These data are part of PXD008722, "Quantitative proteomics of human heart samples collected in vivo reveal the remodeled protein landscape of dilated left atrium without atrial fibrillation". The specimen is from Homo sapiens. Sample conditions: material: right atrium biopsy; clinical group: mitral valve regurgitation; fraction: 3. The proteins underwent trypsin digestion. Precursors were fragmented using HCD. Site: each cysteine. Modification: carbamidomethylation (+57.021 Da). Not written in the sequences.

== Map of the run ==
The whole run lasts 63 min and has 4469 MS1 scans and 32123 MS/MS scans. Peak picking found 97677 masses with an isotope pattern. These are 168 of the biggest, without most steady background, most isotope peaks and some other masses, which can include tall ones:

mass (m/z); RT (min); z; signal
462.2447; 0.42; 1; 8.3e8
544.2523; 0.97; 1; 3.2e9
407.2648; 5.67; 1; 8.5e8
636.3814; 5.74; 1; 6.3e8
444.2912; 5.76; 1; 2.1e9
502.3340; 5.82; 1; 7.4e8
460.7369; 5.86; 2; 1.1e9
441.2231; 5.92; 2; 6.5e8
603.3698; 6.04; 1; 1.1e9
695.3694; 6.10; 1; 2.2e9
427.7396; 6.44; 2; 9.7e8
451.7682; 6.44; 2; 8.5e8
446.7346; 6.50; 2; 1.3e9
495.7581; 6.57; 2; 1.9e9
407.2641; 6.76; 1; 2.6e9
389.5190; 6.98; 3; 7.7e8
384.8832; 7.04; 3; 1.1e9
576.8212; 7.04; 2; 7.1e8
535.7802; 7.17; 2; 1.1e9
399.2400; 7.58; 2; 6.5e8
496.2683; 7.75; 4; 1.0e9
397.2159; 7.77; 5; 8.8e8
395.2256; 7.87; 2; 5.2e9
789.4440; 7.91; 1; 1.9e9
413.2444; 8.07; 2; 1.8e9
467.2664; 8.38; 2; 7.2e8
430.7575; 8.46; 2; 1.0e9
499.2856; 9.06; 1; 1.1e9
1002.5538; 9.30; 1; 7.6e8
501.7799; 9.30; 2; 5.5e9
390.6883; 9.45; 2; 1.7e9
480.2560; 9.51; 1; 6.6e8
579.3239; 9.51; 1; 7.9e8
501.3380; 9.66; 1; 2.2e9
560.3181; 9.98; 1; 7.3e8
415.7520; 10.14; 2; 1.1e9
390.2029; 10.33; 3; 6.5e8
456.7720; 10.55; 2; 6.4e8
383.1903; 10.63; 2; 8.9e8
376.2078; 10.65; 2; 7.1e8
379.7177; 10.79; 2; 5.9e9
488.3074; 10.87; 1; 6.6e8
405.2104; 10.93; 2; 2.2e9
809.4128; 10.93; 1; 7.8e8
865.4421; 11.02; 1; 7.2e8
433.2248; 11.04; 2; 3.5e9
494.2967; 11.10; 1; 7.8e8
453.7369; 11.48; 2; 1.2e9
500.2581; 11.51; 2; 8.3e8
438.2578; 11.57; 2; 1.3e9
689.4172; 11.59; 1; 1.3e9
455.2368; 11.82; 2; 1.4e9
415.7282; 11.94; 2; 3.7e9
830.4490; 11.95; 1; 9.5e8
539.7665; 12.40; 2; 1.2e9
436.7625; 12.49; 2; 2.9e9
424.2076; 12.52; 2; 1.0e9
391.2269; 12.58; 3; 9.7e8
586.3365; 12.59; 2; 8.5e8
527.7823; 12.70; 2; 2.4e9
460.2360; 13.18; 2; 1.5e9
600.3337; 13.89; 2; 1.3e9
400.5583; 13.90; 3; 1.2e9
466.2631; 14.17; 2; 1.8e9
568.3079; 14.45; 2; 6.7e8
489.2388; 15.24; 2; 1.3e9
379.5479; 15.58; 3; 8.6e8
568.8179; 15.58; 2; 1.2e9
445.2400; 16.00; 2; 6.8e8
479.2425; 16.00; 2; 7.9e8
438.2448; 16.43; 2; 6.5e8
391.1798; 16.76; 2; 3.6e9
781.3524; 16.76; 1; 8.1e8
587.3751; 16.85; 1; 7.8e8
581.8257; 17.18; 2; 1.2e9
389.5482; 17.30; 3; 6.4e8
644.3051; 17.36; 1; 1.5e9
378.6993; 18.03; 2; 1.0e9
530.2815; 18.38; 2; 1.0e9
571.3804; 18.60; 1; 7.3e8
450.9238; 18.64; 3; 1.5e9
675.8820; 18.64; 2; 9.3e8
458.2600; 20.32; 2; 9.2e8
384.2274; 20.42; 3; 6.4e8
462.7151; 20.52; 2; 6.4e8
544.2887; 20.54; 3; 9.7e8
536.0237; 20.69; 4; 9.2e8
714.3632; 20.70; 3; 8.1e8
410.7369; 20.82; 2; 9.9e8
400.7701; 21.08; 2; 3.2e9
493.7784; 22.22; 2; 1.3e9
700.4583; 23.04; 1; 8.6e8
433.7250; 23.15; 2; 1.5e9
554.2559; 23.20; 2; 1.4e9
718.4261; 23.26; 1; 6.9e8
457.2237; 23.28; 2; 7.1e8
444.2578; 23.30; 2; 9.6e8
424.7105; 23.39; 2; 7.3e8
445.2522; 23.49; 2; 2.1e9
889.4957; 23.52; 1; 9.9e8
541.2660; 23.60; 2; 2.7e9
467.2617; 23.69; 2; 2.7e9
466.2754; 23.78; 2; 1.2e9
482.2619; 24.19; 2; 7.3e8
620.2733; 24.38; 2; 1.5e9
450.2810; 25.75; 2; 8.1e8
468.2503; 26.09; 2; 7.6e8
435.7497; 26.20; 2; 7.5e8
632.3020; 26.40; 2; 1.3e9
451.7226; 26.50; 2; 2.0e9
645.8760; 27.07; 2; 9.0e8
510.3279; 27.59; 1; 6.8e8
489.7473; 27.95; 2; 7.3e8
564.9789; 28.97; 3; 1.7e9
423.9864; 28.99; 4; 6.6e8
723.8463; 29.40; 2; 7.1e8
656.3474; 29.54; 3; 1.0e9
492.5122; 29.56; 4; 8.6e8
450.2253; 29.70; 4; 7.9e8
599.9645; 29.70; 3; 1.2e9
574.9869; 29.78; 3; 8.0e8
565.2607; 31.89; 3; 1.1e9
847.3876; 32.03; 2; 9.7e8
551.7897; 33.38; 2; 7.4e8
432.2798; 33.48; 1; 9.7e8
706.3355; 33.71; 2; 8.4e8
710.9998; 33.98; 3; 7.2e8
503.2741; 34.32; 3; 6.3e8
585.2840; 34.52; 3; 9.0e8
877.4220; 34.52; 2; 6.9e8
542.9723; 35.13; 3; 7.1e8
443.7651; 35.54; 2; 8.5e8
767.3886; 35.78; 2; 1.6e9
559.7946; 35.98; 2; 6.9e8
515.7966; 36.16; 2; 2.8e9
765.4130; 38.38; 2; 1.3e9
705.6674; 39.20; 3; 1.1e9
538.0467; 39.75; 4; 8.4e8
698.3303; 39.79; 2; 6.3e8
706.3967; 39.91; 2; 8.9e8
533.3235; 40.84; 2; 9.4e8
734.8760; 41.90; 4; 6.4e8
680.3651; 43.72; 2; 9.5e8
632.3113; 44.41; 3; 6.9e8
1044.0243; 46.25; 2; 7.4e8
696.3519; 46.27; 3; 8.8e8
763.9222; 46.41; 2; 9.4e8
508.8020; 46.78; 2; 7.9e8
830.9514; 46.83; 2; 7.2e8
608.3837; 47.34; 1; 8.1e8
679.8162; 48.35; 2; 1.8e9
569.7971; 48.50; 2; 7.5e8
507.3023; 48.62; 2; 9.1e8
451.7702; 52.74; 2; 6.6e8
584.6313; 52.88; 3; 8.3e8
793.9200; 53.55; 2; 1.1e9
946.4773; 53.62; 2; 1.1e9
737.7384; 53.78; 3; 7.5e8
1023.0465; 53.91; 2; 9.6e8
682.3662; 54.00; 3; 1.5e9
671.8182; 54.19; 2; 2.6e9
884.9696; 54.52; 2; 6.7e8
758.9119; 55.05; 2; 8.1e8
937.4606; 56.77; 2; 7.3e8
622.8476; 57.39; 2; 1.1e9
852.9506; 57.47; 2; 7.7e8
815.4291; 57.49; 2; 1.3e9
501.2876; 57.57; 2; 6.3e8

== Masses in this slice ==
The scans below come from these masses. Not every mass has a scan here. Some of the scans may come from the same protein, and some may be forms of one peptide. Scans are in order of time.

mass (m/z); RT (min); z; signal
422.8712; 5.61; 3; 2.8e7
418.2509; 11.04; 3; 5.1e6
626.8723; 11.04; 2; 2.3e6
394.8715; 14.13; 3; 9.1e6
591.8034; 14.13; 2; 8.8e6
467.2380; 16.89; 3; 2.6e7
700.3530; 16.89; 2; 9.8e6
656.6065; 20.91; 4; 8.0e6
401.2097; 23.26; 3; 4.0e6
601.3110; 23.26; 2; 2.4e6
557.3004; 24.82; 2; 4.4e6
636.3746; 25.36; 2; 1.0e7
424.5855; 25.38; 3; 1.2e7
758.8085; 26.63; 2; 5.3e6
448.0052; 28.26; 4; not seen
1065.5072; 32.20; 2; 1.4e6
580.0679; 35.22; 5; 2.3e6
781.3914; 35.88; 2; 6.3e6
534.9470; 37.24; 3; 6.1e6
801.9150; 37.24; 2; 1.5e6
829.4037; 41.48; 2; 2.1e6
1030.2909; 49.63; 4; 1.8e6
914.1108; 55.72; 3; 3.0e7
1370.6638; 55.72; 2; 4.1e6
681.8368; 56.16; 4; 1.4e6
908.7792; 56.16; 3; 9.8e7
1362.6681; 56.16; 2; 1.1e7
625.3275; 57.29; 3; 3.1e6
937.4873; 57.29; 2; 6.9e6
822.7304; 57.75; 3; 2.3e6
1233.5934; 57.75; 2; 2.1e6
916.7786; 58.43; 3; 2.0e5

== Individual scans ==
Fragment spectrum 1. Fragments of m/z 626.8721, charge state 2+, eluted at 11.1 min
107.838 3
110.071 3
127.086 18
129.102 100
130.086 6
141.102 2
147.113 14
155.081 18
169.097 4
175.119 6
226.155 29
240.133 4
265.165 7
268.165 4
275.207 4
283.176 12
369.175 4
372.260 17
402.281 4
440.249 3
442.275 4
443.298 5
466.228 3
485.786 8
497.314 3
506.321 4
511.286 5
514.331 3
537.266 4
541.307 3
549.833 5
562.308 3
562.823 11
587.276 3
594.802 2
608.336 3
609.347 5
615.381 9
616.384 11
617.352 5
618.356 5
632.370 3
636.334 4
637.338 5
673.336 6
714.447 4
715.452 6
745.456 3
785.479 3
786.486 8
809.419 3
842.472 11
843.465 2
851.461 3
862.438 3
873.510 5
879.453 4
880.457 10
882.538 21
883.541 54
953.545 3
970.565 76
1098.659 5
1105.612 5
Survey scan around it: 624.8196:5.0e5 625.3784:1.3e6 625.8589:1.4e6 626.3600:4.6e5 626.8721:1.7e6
Matched peaks:
  147.113 y1
  402.281 y3
  632.370 y5
  745.456 y6
  873.510 y7
  970.565 y8
  485.786 y8^2
  1098.659 y9
  549.833 y9^2
  155.081 b2
  283.176 b3
  851.461 b8
  129.102 y1-H2O
  130.086 y1-NH3
  953.545 y8-NH3
  265.165 b3-H2O
  127.086 a2
  618.356 precursor-NH3^2
  440.249 int PQLT
Rank 1: GPKPQLTEVRK
Confidence: high, 99%
Source protein: Tetratricopeptide repeat protein 7B (TTC7B, Q86TV6)

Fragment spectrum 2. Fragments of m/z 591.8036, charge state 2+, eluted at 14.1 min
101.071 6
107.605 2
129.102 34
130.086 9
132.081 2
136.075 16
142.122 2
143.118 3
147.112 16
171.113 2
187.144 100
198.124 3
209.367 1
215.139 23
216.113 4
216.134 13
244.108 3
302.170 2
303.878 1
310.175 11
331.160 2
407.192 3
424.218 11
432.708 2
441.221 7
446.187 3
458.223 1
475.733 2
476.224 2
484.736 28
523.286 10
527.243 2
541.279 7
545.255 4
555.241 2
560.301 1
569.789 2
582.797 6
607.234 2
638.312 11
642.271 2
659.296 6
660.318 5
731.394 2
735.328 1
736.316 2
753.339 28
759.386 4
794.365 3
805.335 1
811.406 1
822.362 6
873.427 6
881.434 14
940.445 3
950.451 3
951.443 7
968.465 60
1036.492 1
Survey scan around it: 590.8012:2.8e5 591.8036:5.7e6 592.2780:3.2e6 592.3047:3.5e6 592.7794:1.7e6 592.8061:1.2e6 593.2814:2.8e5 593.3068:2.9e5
Matched peaks:
  147.112 y1
  310.175 y2
  424.218 y3
  523.286 y4
  638.312 y5
  753.339 y6
  881.434 y7
  441.221 y7^2
  968.465 y8
  484.736 y8^2
  541.279 y9^2
  215.139 b2
  302.170 b3
  660.318 b6
  759.386 b7
  873.427 b8
  1036.492 b9
  129.102 y1-H2O
  130.086 y1-NH3
  407.192 y3-NH3
  735.328 y6-H2O
  736.316 y6-NH3
  432.708 y7-NH3^2
  950.451 y8-H2O
  951.443 y8-NH3
  475.733 y8-H2O^2
  476.224 y8-NH3^2
  187.144 a2
  731.394 a7
  582.797 precursor-H2O^2
  198.124 int SK-H2O
  216.134 int SK
  331.160 int SKD
  446.187 int SKDD
  458.223 int KDDV
  136.075 immonium Y
Rank 1: TLSKDDVNYK
Confidence: high, 99%
Source protein: Phosphatidylserine synthase 1 (PTDSS1, P48651)

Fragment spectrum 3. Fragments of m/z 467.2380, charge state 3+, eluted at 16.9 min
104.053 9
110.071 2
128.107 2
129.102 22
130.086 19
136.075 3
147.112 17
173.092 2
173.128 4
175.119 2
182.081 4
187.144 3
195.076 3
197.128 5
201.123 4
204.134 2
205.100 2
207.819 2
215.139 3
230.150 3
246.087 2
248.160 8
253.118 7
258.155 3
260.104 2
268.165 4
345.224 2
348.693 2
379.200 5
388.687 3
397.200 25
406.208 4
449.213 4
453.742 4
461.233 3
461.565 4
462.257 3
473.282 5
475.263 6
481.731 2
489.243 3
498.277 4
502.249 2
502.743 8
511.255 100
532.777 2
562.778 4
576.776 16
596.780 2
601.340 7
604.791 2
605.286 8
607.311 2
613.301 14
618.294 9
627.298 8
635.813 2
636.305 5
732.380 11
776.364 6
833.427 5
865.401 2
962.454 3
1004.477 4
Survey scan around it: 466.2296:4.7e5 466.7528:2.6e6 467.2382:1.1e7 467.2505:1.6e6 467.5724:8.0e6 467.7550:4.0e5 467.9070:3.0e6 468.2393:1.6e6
Matched peaks:
  147.112 y1
  248.160 y2
  379.200 y3
  607.311 y5
  258.155 b2
  397.200 b6^2
  453.742 b7^2
  511.255 b8^2
  576.776 b9^2
  627.298 b10^2
  129.102 y1-H2O
  130.086 y1-NH3
  230.150 y2-H2O
  562.778 y9-H2O^2
  613.301 y10-H2O^2
  498.277 b4-NH3
  776.364 b6-NH3
  388.687 b6-NH3^2
  1004.477 b8-NH3
  502.249 b8-H2O^2
  502.743 b8-NH3^2
  618.294 b10-H2O^2
  461.233 precursor-H2O^3
  461.565 precursor-NH3^3
  104.053 immonium M
  136.075 immonium Y
Rank 1: RTTRYDIDMTK
Confidence: high, 99%
Source protein: NADH dehydrogenase [ubiquinone] iron-sulfur protein 8, mitochondrial (NDUFS8, O00217)

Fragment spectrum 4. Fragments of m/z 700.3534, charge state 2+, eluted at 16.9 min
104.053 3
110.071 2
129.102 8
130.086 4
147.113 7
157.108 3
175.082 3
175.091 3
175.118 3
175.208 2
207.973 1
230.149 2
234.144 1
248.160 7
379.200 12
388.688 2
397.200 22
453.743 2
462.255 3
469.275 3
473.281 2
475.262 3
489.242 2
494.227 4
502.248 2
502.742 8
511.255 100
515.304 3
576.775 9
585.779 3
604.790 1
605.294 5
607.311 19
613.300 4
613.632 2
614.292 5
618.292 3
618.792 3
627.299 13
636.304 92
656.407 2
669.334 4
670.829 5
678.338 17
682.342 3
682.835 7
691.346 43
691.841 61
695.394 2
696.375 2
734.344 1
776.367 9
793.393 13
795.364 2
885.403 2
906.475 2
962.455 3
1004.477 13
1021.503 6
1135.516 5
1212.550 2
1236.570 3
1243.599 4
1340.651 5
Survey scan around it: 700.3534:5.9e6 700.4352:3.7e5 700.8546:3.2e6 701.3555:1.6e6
Same neutral mass as scan 3, in a different charge state and at about the same time. Recurring here: that scan's b7^2, b8^2, b9^2, b10^2, y1, y2, y3 and y5.
Matched peaks:
  147.113 y1
  248.160 y2
  379.200 y3
  494.227 y4
  607.311 y5
  885.403 y7
  1243.599 y10
  515.304 b4
  793.393 b6
  397.200 b6^2
  906.475 b7
  453.743 b7^2
  1021.503 b8
  511.255 b8^2
  576.775 b9^2
  627.299 b10^2
  129.102 y1-H2O
  130.086 y1-NH3
  230.149 y2-H2O
  613.300 y10-H2O^2
  776.367 b6-NH3
  388.688 b6-NH3^2
  1004.477 b8-NH3
  502.248 b8-H2O^2
  502.742 b8-NH3^2
  1135.516 b9-NH3
  1236.570 b10-NH3
  618.292 b10-H2O^2
  618.792 b10-NH3^2
  691.346 precursor-H2O^2
  691.841 precursor-NH3^2
  104.053 immonium M
Rank 1: RTTRYDIDMTK
Confidence: high, 99%
Source protein: NADH dehydrogenase [ubiquinone] iron-sulfur protein 8, mitochondrial (NDUFS8, O00217)

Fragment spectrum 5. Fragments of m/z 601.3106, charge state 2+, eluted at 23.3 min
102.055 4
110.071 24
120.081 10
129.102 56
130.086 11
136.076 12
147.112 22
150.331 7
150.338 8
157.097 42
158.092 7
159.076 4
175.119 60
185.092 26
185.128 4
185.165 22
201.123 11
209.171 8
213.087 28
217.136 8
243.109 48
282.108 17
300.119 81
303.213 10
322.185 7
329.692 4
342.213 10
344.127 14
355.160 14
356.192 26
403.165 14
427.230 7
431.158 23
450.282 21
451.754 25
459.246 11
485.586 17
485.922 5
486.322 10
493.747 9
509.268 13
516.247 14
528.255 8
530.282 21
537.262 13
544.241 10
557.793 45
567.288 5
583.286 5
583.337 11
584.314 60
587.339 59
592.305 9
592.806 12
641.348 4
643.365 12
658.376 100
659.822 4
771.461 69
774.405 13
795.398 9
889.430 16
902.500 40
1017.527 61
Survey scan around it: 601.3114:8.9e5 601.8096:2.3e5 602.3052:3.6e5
Matched peaks:
  147.112 y1
  303.213 y2
  450.282 y3
  587.339 y4
  658.376 y5
  329.692 y5^2
  771.461 y6
  902.500 y7
  451.754 y7^2
  1017.527 y8
  509.268 y8^2
  557.793 y9^2
  185.092 b2
  300.119 b3
  431.158 b4
  544.241 b5
  528.255 b9^2
  129.102 y1-H2O
  130.086 y1-NH3
  641.348 y5-NH3
  282.108 b3-H2O
  157.097 a2
  403.165 a4
  516.247 a5
  592.305 precursor-H2O^2
  185.128 int LA
  213.087 int PD
  322.185 int LAH
  344.127 int PDM
  110.071 immonium H
  120.081 immonium F
  592.806 precursor-H2O^2 iso1
Rank 1: SPDMLAHFRK
Confidence: high, 99%
Source protein: AP-1 complex subunit gamma-1 (AP1G1, O43747)

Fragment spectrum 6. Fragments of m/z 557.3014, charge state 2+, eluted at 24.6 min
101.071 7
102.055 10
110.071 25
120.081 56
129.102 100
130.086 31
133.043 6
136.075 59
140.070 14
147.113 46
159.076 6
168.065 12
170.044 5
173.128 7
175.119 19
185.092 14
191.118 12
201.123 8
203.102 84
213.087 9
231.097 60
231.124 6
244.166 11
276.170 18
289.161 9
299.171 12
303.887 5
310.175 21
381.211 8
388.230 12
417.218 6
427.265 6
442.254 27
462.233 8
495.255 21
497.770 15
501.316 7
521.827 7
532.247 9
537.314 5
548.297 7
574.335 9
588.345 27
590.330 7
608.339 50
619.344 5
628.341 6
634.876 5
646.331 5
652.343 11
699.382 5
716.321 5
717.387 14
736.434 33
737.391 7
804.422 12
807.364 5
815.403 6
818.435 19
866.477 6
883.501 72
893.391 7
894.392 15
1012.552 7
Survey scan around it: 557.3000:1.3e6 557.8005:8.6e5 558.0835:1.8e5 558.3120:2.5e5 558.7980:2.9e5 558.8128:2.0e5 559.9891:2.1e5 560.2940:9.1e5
Matched peaks:
  147.113 y1
  310.175 y2
  381.211 y3
  495.255 y4
  608.339 y5
  736.434 y6
  883.501 y7
  442.254 y7^2
  1012.552 y8
  231.097 b2
  619.344 b5
  804.422 b7
  129.102 y1-H2O
  130.086 y1-NH3
  866.477 y7-NH3
  497.770 y8-H2O^2
  213.087 b2-H2O
  203.102 a2
  548.297 precursor-H2O^2
  276.170 int FK
  299.171 int LNA
  427.265 int KLNA
  462.233 int LNAY
  102.055 immonium E
  120.081 immonium F
  136.075 immonium Y
Rank 1: TEFKLNAYK
Confidence: high, 99%
Source protein: Collagen alpha-1(XIV) chain (COL14A1, Q05707)

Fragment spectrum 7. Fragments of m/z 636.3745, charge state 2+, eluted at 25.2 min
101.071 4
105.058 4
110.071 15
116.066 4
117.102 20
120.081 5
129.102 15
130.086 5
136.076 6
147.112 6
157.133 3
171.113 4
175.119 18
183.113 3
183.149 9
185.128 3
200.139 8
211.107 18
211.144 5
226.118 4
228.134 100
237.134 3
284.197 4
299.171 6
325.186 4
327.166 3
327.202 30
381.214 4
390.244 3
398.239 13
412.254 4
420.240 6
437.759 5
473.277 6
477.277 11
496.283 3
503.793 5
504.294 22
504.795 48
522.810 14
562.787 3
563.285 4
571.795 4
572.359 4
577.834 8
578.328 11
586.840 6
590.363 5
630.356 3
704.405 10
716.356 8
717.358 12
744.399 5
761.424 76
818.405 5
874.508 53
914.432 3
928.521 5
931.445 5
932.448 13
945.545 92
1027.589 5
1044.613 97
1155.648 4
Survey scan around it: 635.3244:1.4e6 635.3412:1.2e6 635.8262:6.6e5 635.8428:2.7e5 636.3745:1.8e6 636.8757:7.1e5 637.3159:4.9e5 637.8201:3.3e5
Matched peaks:
  175.119 y1
  390.244 y3
  477.277 y4
  590.363 y5
  704.405 y6
  761.424 y7
  381.214 y7^2
  874.508 y8
  437.759 y8^2
  945.545 y9
  473.277 y9^2
  1044.613 y10
  522.810 y10^2
  586.840 y11^2
  228.134 b2
  327.202 b3
  398.239 b4
  744.399 y7-NH3
  928.521 y9-NH3
  1027.589 y10-NH3
  1155.648 y11-NH3
  577.834 y11-H2O^2
  578.328 y11-NH3^2
  211.107 b2-NH3
  200.139 a2
  157.133 int AL-CO
  171.113 int VA
  185.128 int AL
  284.197 int VAL
  299.171 int QVA
  412.254 int QVAL
  101.071 immonium Q
Rank 1: VQVALGNISSKR
Confidence: high, 99%
Source protein: Dynactin subunit 3 (DCTN3, O75935)

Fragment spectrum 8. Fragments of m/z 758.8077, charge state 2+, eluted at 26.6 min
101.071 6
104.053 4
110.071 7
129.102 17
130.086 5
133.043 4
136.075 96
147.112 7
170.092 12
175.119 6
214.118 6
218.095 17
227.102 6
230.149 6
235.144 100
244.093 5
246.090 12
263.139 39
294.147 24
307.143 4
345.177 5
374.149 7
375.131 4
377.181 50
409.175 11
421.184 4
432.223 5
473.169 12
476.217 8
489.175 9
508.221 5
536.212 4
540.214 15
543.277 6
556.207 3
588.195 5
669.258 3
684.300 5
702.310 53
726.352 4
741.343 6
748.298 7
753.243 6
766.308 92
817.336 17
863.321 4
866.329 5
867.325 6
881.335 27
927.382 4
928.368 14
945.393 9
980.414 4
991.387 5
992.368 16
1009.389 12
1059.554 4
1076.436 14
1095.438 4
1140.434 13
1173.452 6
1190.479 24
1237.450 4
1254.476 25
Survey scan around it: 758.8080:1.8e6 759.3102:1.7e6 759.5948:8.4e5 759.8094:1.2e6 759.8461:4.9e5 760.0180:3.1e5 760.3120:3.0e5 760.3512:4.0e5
Matched peaks:
  147.112 y1
  294.147 y2
  409.175 y3
  540.214 y4
  669.258 y5
  766.308 y6
  881.335 y7
  1009.389 y8
  1140.434 y9
  1254.476 y10
  263.139 b2
  377.181 b3
  508.221 b4
  129.102 y1-H2O
  130.086 y1-NH3
  230.149 y2-CH4SO
  345.177 y3-CH4SO
  476.217 y4-CH4SO
  702.310 y6-CH4SO
  748.298 y6-H2O
  817.336 y7-CH4SO
  863.321 y7-H2O
  945.393 y8-CH4SO
  991.387 y8-H2O
  992.368 y8-NH3
  1076.436 y9-CH4SO
  1190.479 y10-CH4SO
  1237.450 y10-NH3
  235.144 a2
  214.118 int VN
  218.095 int NM-CO
  227.102 int PE
  244.093 int QD
  246.090 int NM
  374.149 int NMQ
  375.131 int MQD
  473.169 int DPEM
  489.175 int NMQD
  101.071 immonium Q
  104.053 immonium M
  136.075 immonium Y
Rank 1: YVNMQDPEMDM(ox)K
Confidence: high, 99%
Source protein: NADH dehydrogenase [ubiquinone] iron-sulfur protein 8, mitochondrial (NDUFS8, O00217)

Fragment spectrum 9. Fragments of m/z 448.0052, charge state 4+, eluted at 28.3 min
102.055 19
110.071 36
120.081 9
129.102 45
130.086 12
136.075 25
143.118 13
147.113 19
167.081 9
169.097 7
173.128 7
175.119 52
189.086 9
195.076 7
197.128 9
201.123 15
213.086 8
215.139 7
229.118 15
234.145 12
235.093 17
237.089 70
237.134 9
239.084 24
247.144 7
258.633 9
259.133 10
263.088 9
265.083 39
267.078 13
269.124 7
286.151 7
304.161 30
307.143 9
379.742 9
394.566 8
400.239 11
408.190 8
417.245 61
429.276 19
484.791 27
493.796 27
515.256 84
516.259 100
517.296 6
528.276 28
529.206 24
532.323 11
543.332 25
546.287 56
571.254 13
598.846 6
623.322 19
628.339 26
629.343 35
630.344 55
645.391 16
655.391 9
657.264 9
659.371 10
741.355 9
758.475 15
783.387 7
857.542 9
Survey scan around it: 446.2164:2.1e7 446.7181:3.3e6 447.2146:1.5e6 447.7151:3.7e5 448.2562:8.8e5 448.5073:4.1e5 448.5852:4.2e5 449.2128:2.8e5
Matched peaks:
  175.119 y1
  304.161 y2
  417.245 y3
  546.287 y4
  659.371 y5
  655.391 b5
  286.151 y2-H2O
  528.276 y4-H2O
  102.055 immonium E
  110.071 immonium H
  136.075 immonium Y
Rank 1: KYIIHKYPSLELER
Confidence: fairly high, 90%
Source protein: Heterochromatin protein 1-binding protein 3 (HP1BP3, Q5SSJ5)
Apparently also in the isolation window: EEVEVLKEQIK, charge 3, m/z 448.59; its peaks: y1 147.113, y4 517.296, y5 645.391, y6 758.475, y7 857.542

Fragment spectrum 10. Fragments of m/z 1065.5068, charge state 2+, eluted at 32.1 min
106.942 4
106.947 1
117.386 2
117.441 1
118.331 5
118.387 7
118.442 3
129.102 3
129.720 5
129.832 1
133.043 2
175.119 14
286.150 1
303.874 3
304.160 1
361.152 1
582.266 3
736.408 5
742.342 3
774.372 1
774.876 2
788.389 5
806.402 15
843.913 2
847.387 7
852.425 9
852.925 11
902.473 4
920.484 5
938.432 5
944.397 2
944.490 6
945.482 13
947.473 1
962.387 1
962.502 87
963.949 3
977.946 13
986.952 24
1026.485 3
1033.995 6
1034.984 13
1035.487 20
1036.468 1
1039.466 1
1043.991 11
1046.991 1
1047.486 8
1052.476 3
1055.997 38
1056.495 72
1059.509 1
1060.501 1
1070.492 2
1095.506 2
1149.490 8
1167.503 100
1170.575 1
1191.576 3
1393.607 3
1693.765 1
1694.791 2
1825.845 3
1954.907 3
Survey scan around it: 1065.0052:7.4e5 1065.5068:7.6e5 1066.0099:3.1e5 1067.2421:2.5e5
Matched peaks:
  175.119 y1
  304.160 y2
  736.408 y5
  962.502 y7
  1191.576 y9
  774.372 y12^2
  852.425 y13^2
  582.266 b4
  938.432 b7
  1052.476 b8
  1167.503 b9
  1393.607 b11
  1825.845 b14
  977.946 b15^2
  286.150 y2-H2O
  944.490 y7-H2O
  945.482 y7-NH3
  1059.509 y8-H2O
  1060.501 y8-NH3
  843.913 y13-NH3^2
  1149.490 b9-H2O
  1055.997 precursor-H2O^2
  1056.495 precursor-NH3^2
  788.389 int PEYIRE
  774.876 y12^2 iso1
  852.925 y13^2 iso1
Rank 1: YFDRINENDPEYIRER picked at isotope +1
Confidence: high, 99%
Source protein: Gamma-adducin (ADD3, Q9UEY8)

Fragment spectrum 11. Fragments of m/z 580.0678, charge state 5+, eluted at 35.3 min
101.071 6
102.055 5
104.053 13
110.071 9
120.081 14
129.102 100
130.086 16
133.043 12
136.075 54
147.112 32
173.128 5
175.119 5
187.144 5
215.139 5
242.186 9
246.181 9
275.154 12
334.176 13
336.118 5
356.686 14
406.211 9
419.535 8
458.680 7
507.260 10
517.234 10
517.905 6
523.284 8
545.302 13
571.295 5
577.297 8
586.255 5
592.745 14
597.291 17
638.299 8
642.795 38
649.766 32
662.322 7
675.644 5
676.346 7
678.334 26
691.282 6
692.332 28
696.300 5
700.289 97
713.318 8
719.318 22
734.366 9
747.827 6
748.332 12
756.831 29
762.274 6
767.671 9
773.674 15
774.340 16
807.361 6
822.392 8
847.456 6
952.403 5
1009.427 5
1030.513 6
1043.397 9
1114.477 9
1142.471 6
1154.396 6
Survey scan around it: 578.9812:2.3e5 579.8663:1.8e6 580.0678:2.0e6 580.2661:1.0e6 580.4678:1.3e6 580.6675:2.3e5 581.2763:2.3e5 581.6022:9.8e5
Matched peaks:
  147.112 y1
  246.181 y2
  406.211 y3
  507.260 y4
  638.299 y5
  592.745 y9^2
  649.766 y10^2
  700.289 y11^2
  756.831 y12^2
  675.644 y16^3
  719.318 y17^3
  773.674 y18^3
  242.186 b2
  577.297 b5
  642.795 b10^2
  692.332 b11^2
  129.102 y1-H2O
  130.086 y1-NH3
  691.282 y11-H2O^2
  747.827 y12-H2O^2
  187.144 int LT-CO
  215.139 int LT
  336.118 int DGY
  104.053 immonium M
  133.043 immonium C(cam)
  136.075 immonium Y
  748.332 y12-H2O^2 iso1
Rank 1: LKDGYYMRPCVLTNCRDDMTCVK picked at isotope +1
Confidence: high, 99%
Source protein: 4-trimethylaminobutyraldehyde dehydrogenase (ALDH9A1, P49189)

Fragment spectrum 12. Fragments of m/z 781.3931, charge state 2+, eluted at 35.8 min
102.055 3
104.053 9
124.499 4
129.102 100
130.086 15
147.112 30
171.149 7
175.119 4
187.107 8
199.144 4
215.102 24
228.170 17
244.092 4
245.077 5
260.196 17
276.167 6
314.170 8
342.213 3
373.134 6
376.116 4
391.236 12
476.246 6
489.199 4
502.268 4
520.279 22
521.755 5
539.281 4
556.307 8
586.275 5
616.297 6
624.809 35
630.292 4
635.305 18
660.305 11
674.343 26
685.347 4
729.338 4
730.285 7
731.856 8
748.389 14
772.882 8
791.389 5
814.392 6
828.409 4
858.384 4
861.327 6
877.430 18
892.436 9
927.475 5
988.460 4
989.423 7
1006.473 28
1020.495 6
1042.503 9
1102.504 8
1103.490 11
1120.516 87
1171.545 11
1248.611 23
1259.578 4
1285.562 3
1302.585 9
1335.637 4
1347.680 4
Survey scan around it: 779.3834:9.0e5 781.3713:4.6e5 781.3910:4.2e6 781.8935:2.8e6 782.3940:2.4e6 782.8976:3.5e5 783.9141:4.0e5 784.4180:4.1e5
Matched peaks:
  147.112 y1
  260.196 y2
  391.236 y3
  520.279 y4
  635.305 y5
  748.389 y6
  877.430 y7
  1006.473 y8
  1120.516 y9
  1248.611 y10
  624.809 y10^2
  1347.680 y11
  674.343 y11^2
  731.856 y12^2
  215.102 b2
  314.170 b3
  556.307 b5
  685.347 b6
  814.392 b7
  927.475 b8
  1042.503 b9
  521.755 b9^2
  1171.545 b10
  586.275 b10^2
  1302.585 b11
  129.102 y1-H2O
  130.086 y1-NH3
  502.268 y4-H2O
  988.460 y8-H2O
  1102.504 y9-H2O
  1103.490 y9-NH3
  616.297 y10-NH3^2
  539.281 b5-NH3
  1285.562 b11-NH3
  187.107 a2
  772.882 precursor-NH3^2
  228.170 int VK
  244.092 int NE
  245.077 int DE
  342.213 int VKN
  373.134 int NEE
  376.116 int DEM
  489.199 int IDEM
  102.055 immonium E
  104.053 immonium M
Rank 1: VN(deam)VKNEEIDEMIK
Confidence: high, 99%
Source protein: Myosin regulatory light chain 2, ventricular/cardiac muscle isoform (MYL2, P10916)

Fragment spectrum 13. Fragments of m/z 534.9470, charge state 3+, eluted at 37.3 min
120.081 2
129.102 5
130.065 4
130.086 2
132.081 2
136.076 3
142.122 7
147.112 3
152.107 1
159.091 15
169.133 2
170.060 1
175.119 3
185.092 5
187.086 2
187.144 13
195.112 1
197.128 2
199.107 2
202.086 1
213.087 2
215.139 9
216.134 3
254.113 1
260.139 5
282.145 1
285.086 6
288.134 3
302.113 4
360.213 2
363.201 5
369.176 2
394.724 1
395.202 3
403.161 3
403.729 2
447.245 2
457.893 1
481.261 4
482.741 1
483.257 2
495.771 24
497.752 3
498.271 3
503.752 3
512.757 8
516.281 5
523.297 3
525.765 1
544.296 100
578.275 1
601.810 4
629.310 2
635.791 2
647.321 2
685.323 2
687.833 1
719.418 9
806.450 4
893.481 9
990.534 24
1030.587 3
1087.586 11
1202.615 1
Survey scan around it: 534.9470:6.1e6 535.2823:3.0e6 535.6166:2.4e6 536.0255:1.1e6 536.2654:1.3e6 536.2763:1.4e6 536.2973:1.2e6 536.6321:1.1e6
Matched peaks:
  175.119 y1
  395.202 y3
  523.297 y4
  719.418 y6
  360.213 y6^2
  806.450 y7
  403.729 y7^2
  893.481 y8
  447.245 y8^2
  990.534 y9
  495.771 y9^2
  1087.586 y10
  544.296 y10^2
  1202.615 y11
  601.810 y11^2
  215.139 b2
  394.724 y7-H2O^2
  197.128 b2-H2O
  187.144 a2
  185.092 int PS
  195.112 int PP
  213.087 int DP
  260.139 int TW-CO
  282.145 int PPS
  288.134 int TW
  302.113 int WD
  369.176 int PPSS
  403.161 int TWD
  136.076 immonium Y
  159.091 immonium W
Rank 1: ITWDPPSSPVKGYR
Confidence: high, 99%
Source protein: Collagen alpha-1(XIV) chain (COL14A1, Q05707)

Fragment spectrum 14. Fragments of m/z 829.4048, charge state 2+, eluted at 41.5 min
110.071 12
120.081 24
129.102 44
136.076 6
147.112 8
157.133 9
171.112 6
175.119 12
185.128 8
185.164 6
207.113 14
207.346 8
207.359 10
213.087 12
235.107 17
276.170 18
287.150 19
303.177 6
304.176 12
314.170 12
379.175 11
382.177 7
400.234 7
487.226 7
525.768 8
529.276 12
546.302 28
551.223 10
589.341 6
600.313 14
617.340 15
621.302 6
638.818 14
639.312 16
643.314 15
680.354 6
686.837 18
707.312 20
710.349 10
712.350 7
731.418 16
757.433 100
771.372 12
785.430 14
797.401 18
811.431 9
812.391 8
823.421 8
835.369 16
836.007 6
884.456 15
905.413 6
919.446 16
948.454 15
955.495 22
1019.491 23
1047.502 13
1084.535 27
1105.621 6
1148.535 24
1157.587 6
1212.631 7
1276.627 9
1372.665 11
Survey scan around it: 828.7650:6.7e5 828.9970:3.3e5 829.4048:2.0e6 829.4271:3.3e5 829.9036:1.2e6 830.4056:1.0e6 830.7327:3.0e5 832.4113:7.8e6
Matched peaks:
  175.119 y1
  379.175 y3
  551.223 y5
  707.312 y7
  835.369 y8
  948.454 y9
  1019.491 y10
  1148.535 y11
  1276.627 y12
  638.818 y12^2
  712.350 y13^2
  235.107 b2
  382.177 b3
  639.312 b5
  710.349 b6
  487.226 y5-CH4SO
  643.314 y7-CH4SO
  771.372 y8-CH4SO
  884.456 y9-CH4SO
  955.495 y10-CH4SO
  1084.535 y11-CH4SO
  1212.631 y12-CH4SO
  680.354 y13-CH4SO^2
  621.302 b5-H2O
  207.113 a2
  797.401 precursor-CH4SO^2
  314.170 int EAL
  120.081 immonium F
Rank 1: SFFKEALQGVGDM(ox)GR
Confidence: high, 99%
Source protein: Serum amyloid A-4 protein (SAA4, P35542)

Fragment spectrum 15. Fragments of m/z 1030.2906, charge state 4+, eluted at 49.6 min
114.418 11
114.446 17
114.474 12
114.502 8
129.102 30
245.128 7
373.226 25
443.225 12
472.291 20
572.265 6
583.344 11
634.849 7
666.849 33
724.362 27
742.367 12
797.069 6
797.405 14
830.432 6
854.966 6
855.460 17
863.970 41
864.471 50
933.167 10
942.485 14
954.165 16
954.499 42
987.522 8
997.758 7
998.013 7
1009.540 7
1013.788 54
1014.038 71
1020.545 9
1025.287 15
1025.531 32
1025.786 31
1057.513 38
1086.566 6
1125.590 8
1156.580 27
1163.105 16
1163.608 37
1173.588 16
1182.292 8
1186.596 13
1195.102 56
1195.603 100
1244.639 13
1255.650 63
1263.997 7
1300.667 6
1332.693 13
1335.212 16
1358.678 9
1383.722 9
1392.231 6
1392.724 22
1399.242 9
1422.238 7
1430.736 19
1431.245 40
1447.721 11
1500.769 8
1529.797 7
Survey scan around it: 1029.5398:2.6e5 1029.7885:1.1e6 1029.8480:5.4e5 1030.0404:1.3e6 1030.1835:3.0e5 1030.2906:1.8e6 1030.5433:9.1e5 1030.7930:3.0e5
Matched peaks: no assignments
Rank 1: no peptide assigned

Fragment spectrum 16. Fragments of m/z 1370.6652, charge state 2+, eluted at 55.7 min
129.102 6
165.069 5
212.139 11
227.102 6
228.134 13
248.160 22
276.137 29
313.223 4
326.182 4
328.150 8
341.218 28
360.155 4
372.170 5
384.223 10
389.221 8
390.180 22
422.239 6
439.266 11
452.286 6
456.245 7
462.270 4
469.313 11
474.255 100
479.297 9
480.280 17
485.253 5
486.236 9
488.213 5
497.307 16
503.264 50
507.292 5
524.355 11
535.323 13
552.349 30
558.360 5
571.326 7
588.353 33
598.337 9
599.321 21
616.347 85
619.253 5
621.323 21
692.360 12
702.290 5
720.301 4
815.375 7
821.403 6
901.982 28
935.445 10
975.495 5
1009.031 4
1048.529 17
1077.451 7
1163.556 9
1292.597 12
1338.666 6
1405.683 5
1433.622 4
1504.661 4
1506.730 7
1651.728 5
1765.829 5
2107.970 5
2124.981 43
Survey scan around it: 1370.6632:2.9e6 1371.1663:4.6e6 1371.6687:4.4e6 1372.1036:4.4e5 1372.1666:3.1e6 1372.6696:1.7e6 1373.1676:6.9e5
Matched peaks:
  248.160 y2
  474.255 y4
  621.323 y5
  692.360 y6
  821.403 y7
  935.445 y8
  1048.529 y9
  1163.556 y10
  1292.597 y11
  1405.683 y12
  1506.730 y13
  1765.829 y15
  2124.981 y18
  276.137 b2
  390.180 b3
  503.264 b4
  616.347 b5
  975.495 b8
  129.102 y1-H2O
  456.245 y4-H2O
  212.139 b2-CH4SO
  326.182 b3-CH4SO
  372.170 b3-H2O
  439.266 b4-CH4SO
  485.253 b4-H2O
  486.236 b4-NH3
  552.349 b5-CH4SO
  598.337 b5-H2O
  599.321 b5-NH3
  588.353 a5
  1338.666 precursor-CH4SO^2
  227.102 int PE
  228.134 int NL
  328.150 int PET
  341.218 int NLI
  360.155 int PFD
  469.313 int KNLI
  488.213 int PFDQ
  619.253 int PFDQM
  720.301 int PFDQMT
Rank 1: M(ox)KNLIPFDQMTIEDLNEAFPETK
Confidence: high, 99%
Source protein: ATP synthase peripheral stalk subunit d, mitochondrial (ATP5PD, O75947)

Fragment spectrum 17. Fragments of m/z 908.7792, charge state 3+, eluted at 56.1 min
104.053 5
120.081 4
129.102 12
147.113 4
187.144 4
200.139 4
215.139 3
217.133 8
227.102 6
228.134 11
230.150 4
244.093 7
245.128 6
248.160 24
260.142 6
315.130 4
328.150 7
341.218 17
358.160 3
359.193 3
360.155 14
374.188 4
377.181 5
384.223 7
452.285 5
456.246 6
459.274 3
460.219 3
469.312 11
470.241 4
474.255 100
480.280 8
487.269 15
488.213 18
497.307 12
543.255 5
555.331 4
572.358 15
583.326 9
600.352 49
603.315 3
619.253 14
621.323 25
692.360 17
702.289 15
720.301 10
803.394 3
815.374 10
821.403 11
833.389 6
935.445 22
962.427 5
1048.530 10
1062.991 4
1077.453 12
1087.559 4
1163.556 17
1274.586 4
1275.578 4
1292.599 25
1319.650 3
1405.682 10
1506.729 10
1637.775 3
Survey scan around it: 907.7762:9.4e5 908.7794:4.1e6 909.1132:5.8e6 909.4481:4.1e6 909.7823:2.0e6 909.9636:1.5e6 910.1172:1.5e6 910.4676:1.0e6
Against scan 16, the neutral mass is about 16.00 Da lighter. Shared peaks include that scan's y6, y7, y8, y9, y10, y11, y12 and y13. Moved by the same mass: scan 16's b2 to 260.142, b3 to 374.188, b4 to 487.269, b5 to 600.352.
Matched peaks:
  147.113 y1
  248.160 y2
  474.255 y4
  621.323 y5
  692.360 y6
  821.403 y7
  935.445 y8
  1048.530 y9
  1163.556 y10
  1292.599 y11
  1405.682 y12
  1506.729 y13
  1637.775 y14
  1062.991 y18^2
  260.142 b2
  374.188 b3
  487.269 b4
  600.352 b5
  1087.559 b9
  1319.650 b11
  129.102 y1-H2O
  230.150 y2-H2O
  359.193 y3-H2O
  456.246 y4-H2O
  603.315 y5-H2O
  803.394 y7-H2O
  1274.586 y11-H2O
  1275.578 y11-NH3
  470.241 b4-NH3
  583.326 b5-NH3
  459.274 a4
  572.358 a5
  187.144 int TI-CO
  200.139 int NL-CO
  215.139 int TI
  217.133 int PF-CO
  227.102 int PE
  228.134 int NL
  244.093 int DQ
  245.128 int PF
  315.130 int NEA
  328.150 int PET
  341.218 int NLI
  358.160 int IED
  360.155 int PFD
  469.312 int KNLI
  488.213 int PFDQ
  619.253 int PFDQM
  720.301 int PFDQMT
  104.053 immonium M
  120.081 immonium F
Rank 1: MKNLIPFDQMTIEDLNEAFPETK
Confidence: high, 99%
Source protein: ATP synthase peripheral stalk subunit d, mitochondrial (ATP5PD, O75947)

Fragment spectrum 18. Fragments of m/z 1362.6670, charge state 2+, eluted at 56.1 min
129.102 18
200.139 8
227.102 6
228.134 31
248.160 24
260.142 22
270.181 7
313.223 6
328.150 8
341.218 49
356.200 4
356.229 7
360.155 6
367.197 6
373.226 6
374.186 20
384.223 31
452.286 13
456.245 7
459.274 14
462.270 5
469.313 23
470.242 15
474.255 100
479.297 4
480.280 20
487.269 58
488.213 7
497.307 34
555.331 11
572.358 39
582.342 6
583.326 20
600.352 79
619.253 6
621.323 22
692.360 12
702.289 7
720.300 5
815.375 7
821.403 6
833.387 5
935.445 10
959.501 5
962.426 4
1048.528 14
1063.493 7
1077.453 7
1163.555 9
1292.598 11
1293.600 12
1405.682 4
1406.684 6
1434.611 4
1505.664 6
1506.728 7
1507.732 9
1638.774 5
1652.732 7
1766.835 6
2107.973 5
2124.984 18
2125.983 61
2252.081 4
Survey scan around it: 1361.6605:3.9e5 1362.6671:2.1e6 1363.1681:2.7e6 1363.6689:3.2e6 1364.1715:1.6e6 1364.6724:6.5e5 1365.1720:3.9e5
Same neutral mass as scan 17, in a different charge state and at about the same time. Recurring here: that scan's y6, y7, y8, y9, y10, y11, y12 and y13.
Matched peaks:
  248.160 y2
  474.255 y4
  621.323 y5
  692.360 y6
  821.403 y7
  935.445 y8
  1048.528 y9
  1163.555 y10
  1292.598 y11
  1405.682 y12
  1506.728 y13
  2124.984 y18
  260.142 b2
  374.186 b3
  487.269 b4
  600.352 b5
  959.501 b8
  129.102 y1-H2O
  456.245 y4-H2O
  470.242 b4-NH3
  582.342 b5-H2O
  583.326 b5-NH3
  459.274 a4
  572.358 a5
  200.139 int NL-CO
  227.102 int PE
  228.134 int NL
  328.150 int PET
  341.218 int NLI
  356.229 int KNL
  360.155 int PFD
  469.313 int KNLI
  488.213 int PFDQ
  619.253 int PFDQM
  720.300 int PFDQMT
  1293.600 y11 iso1
  1406.684 y12 iso1
  1507.732 y13 iso1
Rank 1: MKNLIPFDQMTIEDLNEAFPETK
Confidence: high, 99%
Source protein: ATP synthase peripheral stalk subunit d, mitochondrial (ATP5PD, O75947)

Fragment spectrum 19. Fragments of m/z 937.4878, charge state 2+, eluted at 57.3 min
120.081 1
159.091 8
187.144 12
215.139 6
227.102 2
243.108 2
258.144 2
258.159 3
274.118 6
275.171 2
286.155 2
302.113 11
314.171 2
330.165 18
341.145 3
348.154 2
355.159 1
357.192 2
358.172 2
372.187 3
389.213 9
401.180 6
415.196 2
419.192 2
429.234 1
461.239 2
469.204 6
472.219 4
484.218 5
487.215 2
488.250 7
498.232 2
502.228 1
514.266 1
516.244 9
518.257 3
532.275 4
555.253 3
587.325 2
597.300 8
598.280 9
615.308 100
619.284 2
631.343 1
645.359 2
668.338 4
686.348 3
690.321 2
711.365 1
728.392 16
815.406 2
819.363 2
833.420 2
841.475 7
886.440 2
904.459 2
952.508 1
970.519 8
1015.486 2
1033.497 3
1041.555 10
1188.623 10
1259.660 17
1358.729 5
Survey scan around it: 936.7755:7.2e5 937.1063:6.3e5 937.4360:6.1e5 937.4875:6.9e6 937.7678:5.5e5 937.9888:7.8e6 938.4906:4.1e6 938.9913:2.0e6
Matched peaks:
  275.171 y2
  389.213 y3
  518.257 y4
  728.392 y6
  841.475 y7
  970.519 y8
  1041.555 y9
  1188.623 y10
  1358.729 y12
  215.139 b2
  330.165 b3
  516.244 b4
  615.308 b5
  686.348 b6
  833.420 b7
  904.459 b8
  1033.497 b9
  1259.660 b11
  258.144 y2-NH3
  372.187 y3-NH3
  598.280 y5-NH3
  711.365 y6-NH3
  952.508 y8-H2O
  498.232 b4-H2O
  597.300 b5-H2O
  668.338 b6-H2O
  815.406 b7-H2O
  886.440 b8-H2O
  1015.486 b9-H2O
  187.144 a2
  488.250 a4
  227.102 int PQ(deam)
  243.108 int NQ
  258.159 int WV-CO
  274.118 int DW-CO
  286.155 int WV
  302.113 int DW
  314.171 int AEI
  341.145 int PQ(deam)N
  348.154 int FAE
  357.192 int WVA
  401.180 int DWV
  415.196 int IDW
  419.192 int AFAE
  461.239 int FAEI
  469.204 int PQ(deam)NQ
  472.219 int DWVA
  514.266 int IDWV
  120.081 immonium F
  159.091 immonium W
Rank 1: TIDWVAFAEIIPQ(deam)NQK
Confidence: fairly high, 95%
Source protein: ATP synthase peripheral stalk subunit d, mitochondrial (ATP5PD, O75947)

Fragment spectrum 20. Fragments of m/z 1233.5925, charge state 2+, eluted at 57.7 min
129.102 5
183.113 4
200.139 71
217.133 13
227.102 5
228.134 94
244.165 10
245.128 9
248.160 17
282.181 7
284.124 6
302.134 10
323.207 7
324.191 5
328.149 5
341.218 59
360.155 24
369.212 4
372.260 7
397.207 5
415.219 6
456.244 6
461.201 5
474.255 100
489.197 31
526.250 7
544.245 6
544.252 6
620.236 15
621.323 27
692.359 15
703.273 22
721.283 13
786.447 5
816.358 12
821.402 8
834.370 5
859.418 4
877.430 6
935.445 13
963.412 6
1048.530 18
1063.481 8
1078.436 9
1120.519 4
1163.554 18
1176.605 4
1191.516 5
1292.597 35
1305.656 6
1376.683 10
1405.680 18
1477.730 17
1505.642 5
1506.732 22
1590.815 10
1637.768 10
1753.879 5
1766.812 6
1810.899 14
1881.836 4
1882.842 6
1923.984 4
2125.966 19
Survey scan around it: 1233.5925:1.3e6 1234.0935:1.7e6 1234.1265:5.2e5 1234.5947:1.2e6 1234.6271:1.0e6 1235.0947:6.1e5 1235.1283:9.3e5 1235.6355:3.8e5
Compared with scan 17, the neutral mass is about 258.15 Da lighter. The peaks in common include that scan's y7, y8, y9, y10, y11, y12, y13 and y14.
Matched peaks:
  248.160 y2
  474.255 y4
  621.323 y5
  692.359 y6
  821.402 y7
  935.445 y8
  1048.530 y9
  1163.554 y10
  1292.597 y11
  1405.680 y12
  1506.732 y13
  1637.768 y14
  1766.812 y15
  1881.836 y16
  2125.966 y18
  1063.481 y18^2
  228.134 b2
  341.218 b3
  129.102 y1-H2O
  456.244 y4-H2O
  323.207 b3-H2O
  324.191 b3-NH3
  200.139 a2
  217.133 int PF-CO
  227.102 int PE
  245.128 int PF
  328.149 int PET
  360.155 int PFD
  489.197 int PFDQ(deam)
  620.236 int PFDQ(deam)M
  721.283 int PFDQ(deam)MT
  1882.842 y16 iso1
Rank 1: NLIPFDQ(deam)MTIEDLNEAFPETK
Confidence: high, 99%
Source protein: ATP synthase peripheral stalk subunit d, mitochondrial (ATP5PD, O75947)

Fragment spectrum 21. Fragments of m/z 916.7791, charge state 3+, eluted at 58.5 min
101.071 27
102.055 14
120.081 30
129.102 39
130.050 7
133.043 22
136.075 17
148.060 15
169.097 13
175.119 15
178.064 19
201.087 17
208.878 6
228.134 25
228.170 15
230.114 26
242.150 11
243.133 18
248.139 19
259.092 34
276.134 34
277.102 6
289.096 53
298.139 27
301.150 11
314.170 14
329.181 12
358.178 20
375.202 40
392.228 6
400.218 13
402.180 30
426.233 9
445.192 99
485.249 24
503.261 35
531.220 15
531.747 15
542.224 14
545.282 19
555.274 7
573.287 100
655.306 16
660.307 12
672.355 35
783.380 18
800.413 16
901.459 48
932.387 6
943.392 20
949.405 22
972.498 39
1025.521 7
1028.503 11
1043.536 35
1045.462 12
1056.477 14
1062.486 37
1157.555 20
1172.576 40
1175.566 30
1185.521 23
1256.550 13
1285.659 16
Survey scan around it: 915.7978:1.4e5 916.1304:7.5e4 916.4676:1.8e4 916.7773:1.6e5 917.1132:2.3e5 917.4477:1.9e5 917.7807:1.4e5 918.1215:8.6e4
Matched peaks:
  148.060 y1
  277.102 y2
  445.192 y4
  573.287 y5
  672.355 y6
  800.413 y7
  901.459 y8
  972.498 y9
  1043.536 y10
  1172.576 y11
  1285.659 y12
  276.134 b2
  375.202 b3
  503.261 b4
  949.405 b7
  1062.486 b8
  1175.566 b9
  130.050 y1-H2O
  259.092 y2-H2O
  555.274 y5-H2O
  783.380 y7-NH3
  1025.521 y10-H2O
  358.178 b3-NH3
  485.249 b4-H2O
  1045.462 b8-NH3
  1157.555 b9-H2O
  101.071 a1
  248.139 a2
  169.097 int PA
  201.087 int EA
  228.134 int VQ
  228.170 int VK
  230.114 int TQ
  242.150 int QL
  243.133 int EL
  289.096 int CQ
  298.139 int PAE
  301.150 int ATQ
  314.170 int LEA
  329.181 int TQV
  400.218 int ATQV
  402.180 int LCQ
  426.233 int KPAE
  531.220 int CQLE
  102.055 immonium E
  120.081 immonium F
  133.043 immonium C(cam)
Rank 1: QFVQW(ox)DELLCQLEAATQVKPAEE
Confidence: medium, 70%
Also possible: anything else [very low, 30%]
Source protein: Dynactin subunit 3 (DCTN3, O75935), if the peptide is right

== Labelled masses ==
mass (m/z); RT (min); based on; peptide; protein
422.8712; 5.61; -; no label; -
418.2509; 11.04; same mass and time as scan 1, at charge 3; GPKPQLTEVRK; TTC7B
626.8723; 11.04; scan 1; GPKPQLTEVRK; TTC7B
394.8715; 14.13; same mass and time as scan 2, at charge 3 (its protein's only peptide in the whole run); TLSKDDVNYK; PTDSS1 (rests on one peptide)
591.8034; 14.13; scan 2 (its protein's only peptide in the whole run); TLSKDDVNYK; PTDSS1 (rests on one peptide)
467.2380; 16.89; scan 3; RTTRYDIDMTK; NDUFS8
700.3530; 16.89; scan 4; RTTRYDIDMTK; NDUFS8
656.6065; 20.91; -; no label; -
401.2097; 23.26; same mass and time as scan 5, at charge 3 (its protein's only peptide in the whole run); SPDMLAHFRK; AP1G1 (rests on one peptide)
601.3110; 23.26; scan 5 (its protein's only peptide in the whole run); SPDMLAHFRK; AP1G1 (rests on one peptide)
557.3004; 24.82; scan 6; TEFKLNAYK; COL14A1
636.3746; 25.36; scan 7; VQVALGNISSKR; DCTN3
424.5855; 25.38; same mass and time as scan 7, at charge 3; VQVALGNISSKR; DCTN3
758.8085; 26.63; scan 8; YVNMQDPEMDM(ox)K; NDUFS8
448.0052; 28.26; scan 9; KYIIHKYPSLELER; HP1BP3
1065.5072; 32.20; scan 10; YFDRINENDPEYIRER picked at isotope +1; ADD3
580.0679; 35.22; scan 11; LKDGYYMRPCVLTNCRDDMTCVK picked at isotope +1; ALDH9A1
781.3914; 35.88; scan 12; VN(deam)VKNEEIDEMIK; MYL2
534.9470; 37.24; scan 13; ITWDPPSSPVKGYR; COL14A1
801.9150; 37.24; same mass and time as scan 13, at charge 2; ITWDPPSSPVKGYR; COL14A1
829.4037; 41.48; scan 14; SFFKEALQGVGDM(ox)GR; SAA4
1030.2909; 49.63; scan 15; no label; -
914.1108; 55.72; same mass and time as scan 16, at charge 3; M(ox)KNLIPFDQMTIEDLNEAFPETK; ATP5PD
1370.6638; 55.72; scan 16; M(ox)KNLIPFDQMTIEDLNEAFPETK; ATP5PD
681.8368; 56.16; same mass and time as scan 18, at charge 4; MKNLIPFDQMTIEDLNEAFPETK; ATP5PD
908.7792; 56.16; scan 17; MKNLIPFDQMTIEDLNEAFPETK; ATP5PD
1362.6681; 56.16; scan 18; MKNLIPFDQMTIEDLNEAFPETK; ATP5PD
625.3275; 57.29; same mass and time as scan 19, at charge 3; TIDWVAFAEIIPQ(deam)NQK; ATP5PD
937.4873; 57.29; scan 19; TIDWVAFAEIIPQ(deam)NQK; ATP5PD
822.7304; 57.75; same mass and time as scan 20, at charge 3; NLIPFDQ(deam)MTIEDLNEAFPETK; ATP5PD
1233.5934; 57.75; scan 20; NLIPFDQ(deam)MTIEDLNEAFPETK; ATP5PD
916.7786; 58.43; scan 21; QFVQW(ox)DELLCQLEAATQVKPAEE (uncertain); DCTN3, if the peptide is right

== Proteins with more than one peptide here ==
- Scans 3, 4 and 8: 2 peptides of NADH dehydrogenase [ubiquinone] iron-sulfur protein 8, mitochondrial (NDUFS8, O00217). These scans cover residues 38-49 and 139-149 of its 210 residues.
- Scans 6 and 13: 2 peptides of Collagen alpha-1(XIV) chain (COL14A1, Q05707). These scans cover residues 847-860 and 1083-1091 of its 1796 residues.
- Scans 16, 17, 18, 19 and 20: 3 peptides of ATP synthase peripheral stalk subunit d, mitochondrial (ATP5PD, O75947). These scans cover residues 10-25 and 122-144 of its 161 residues.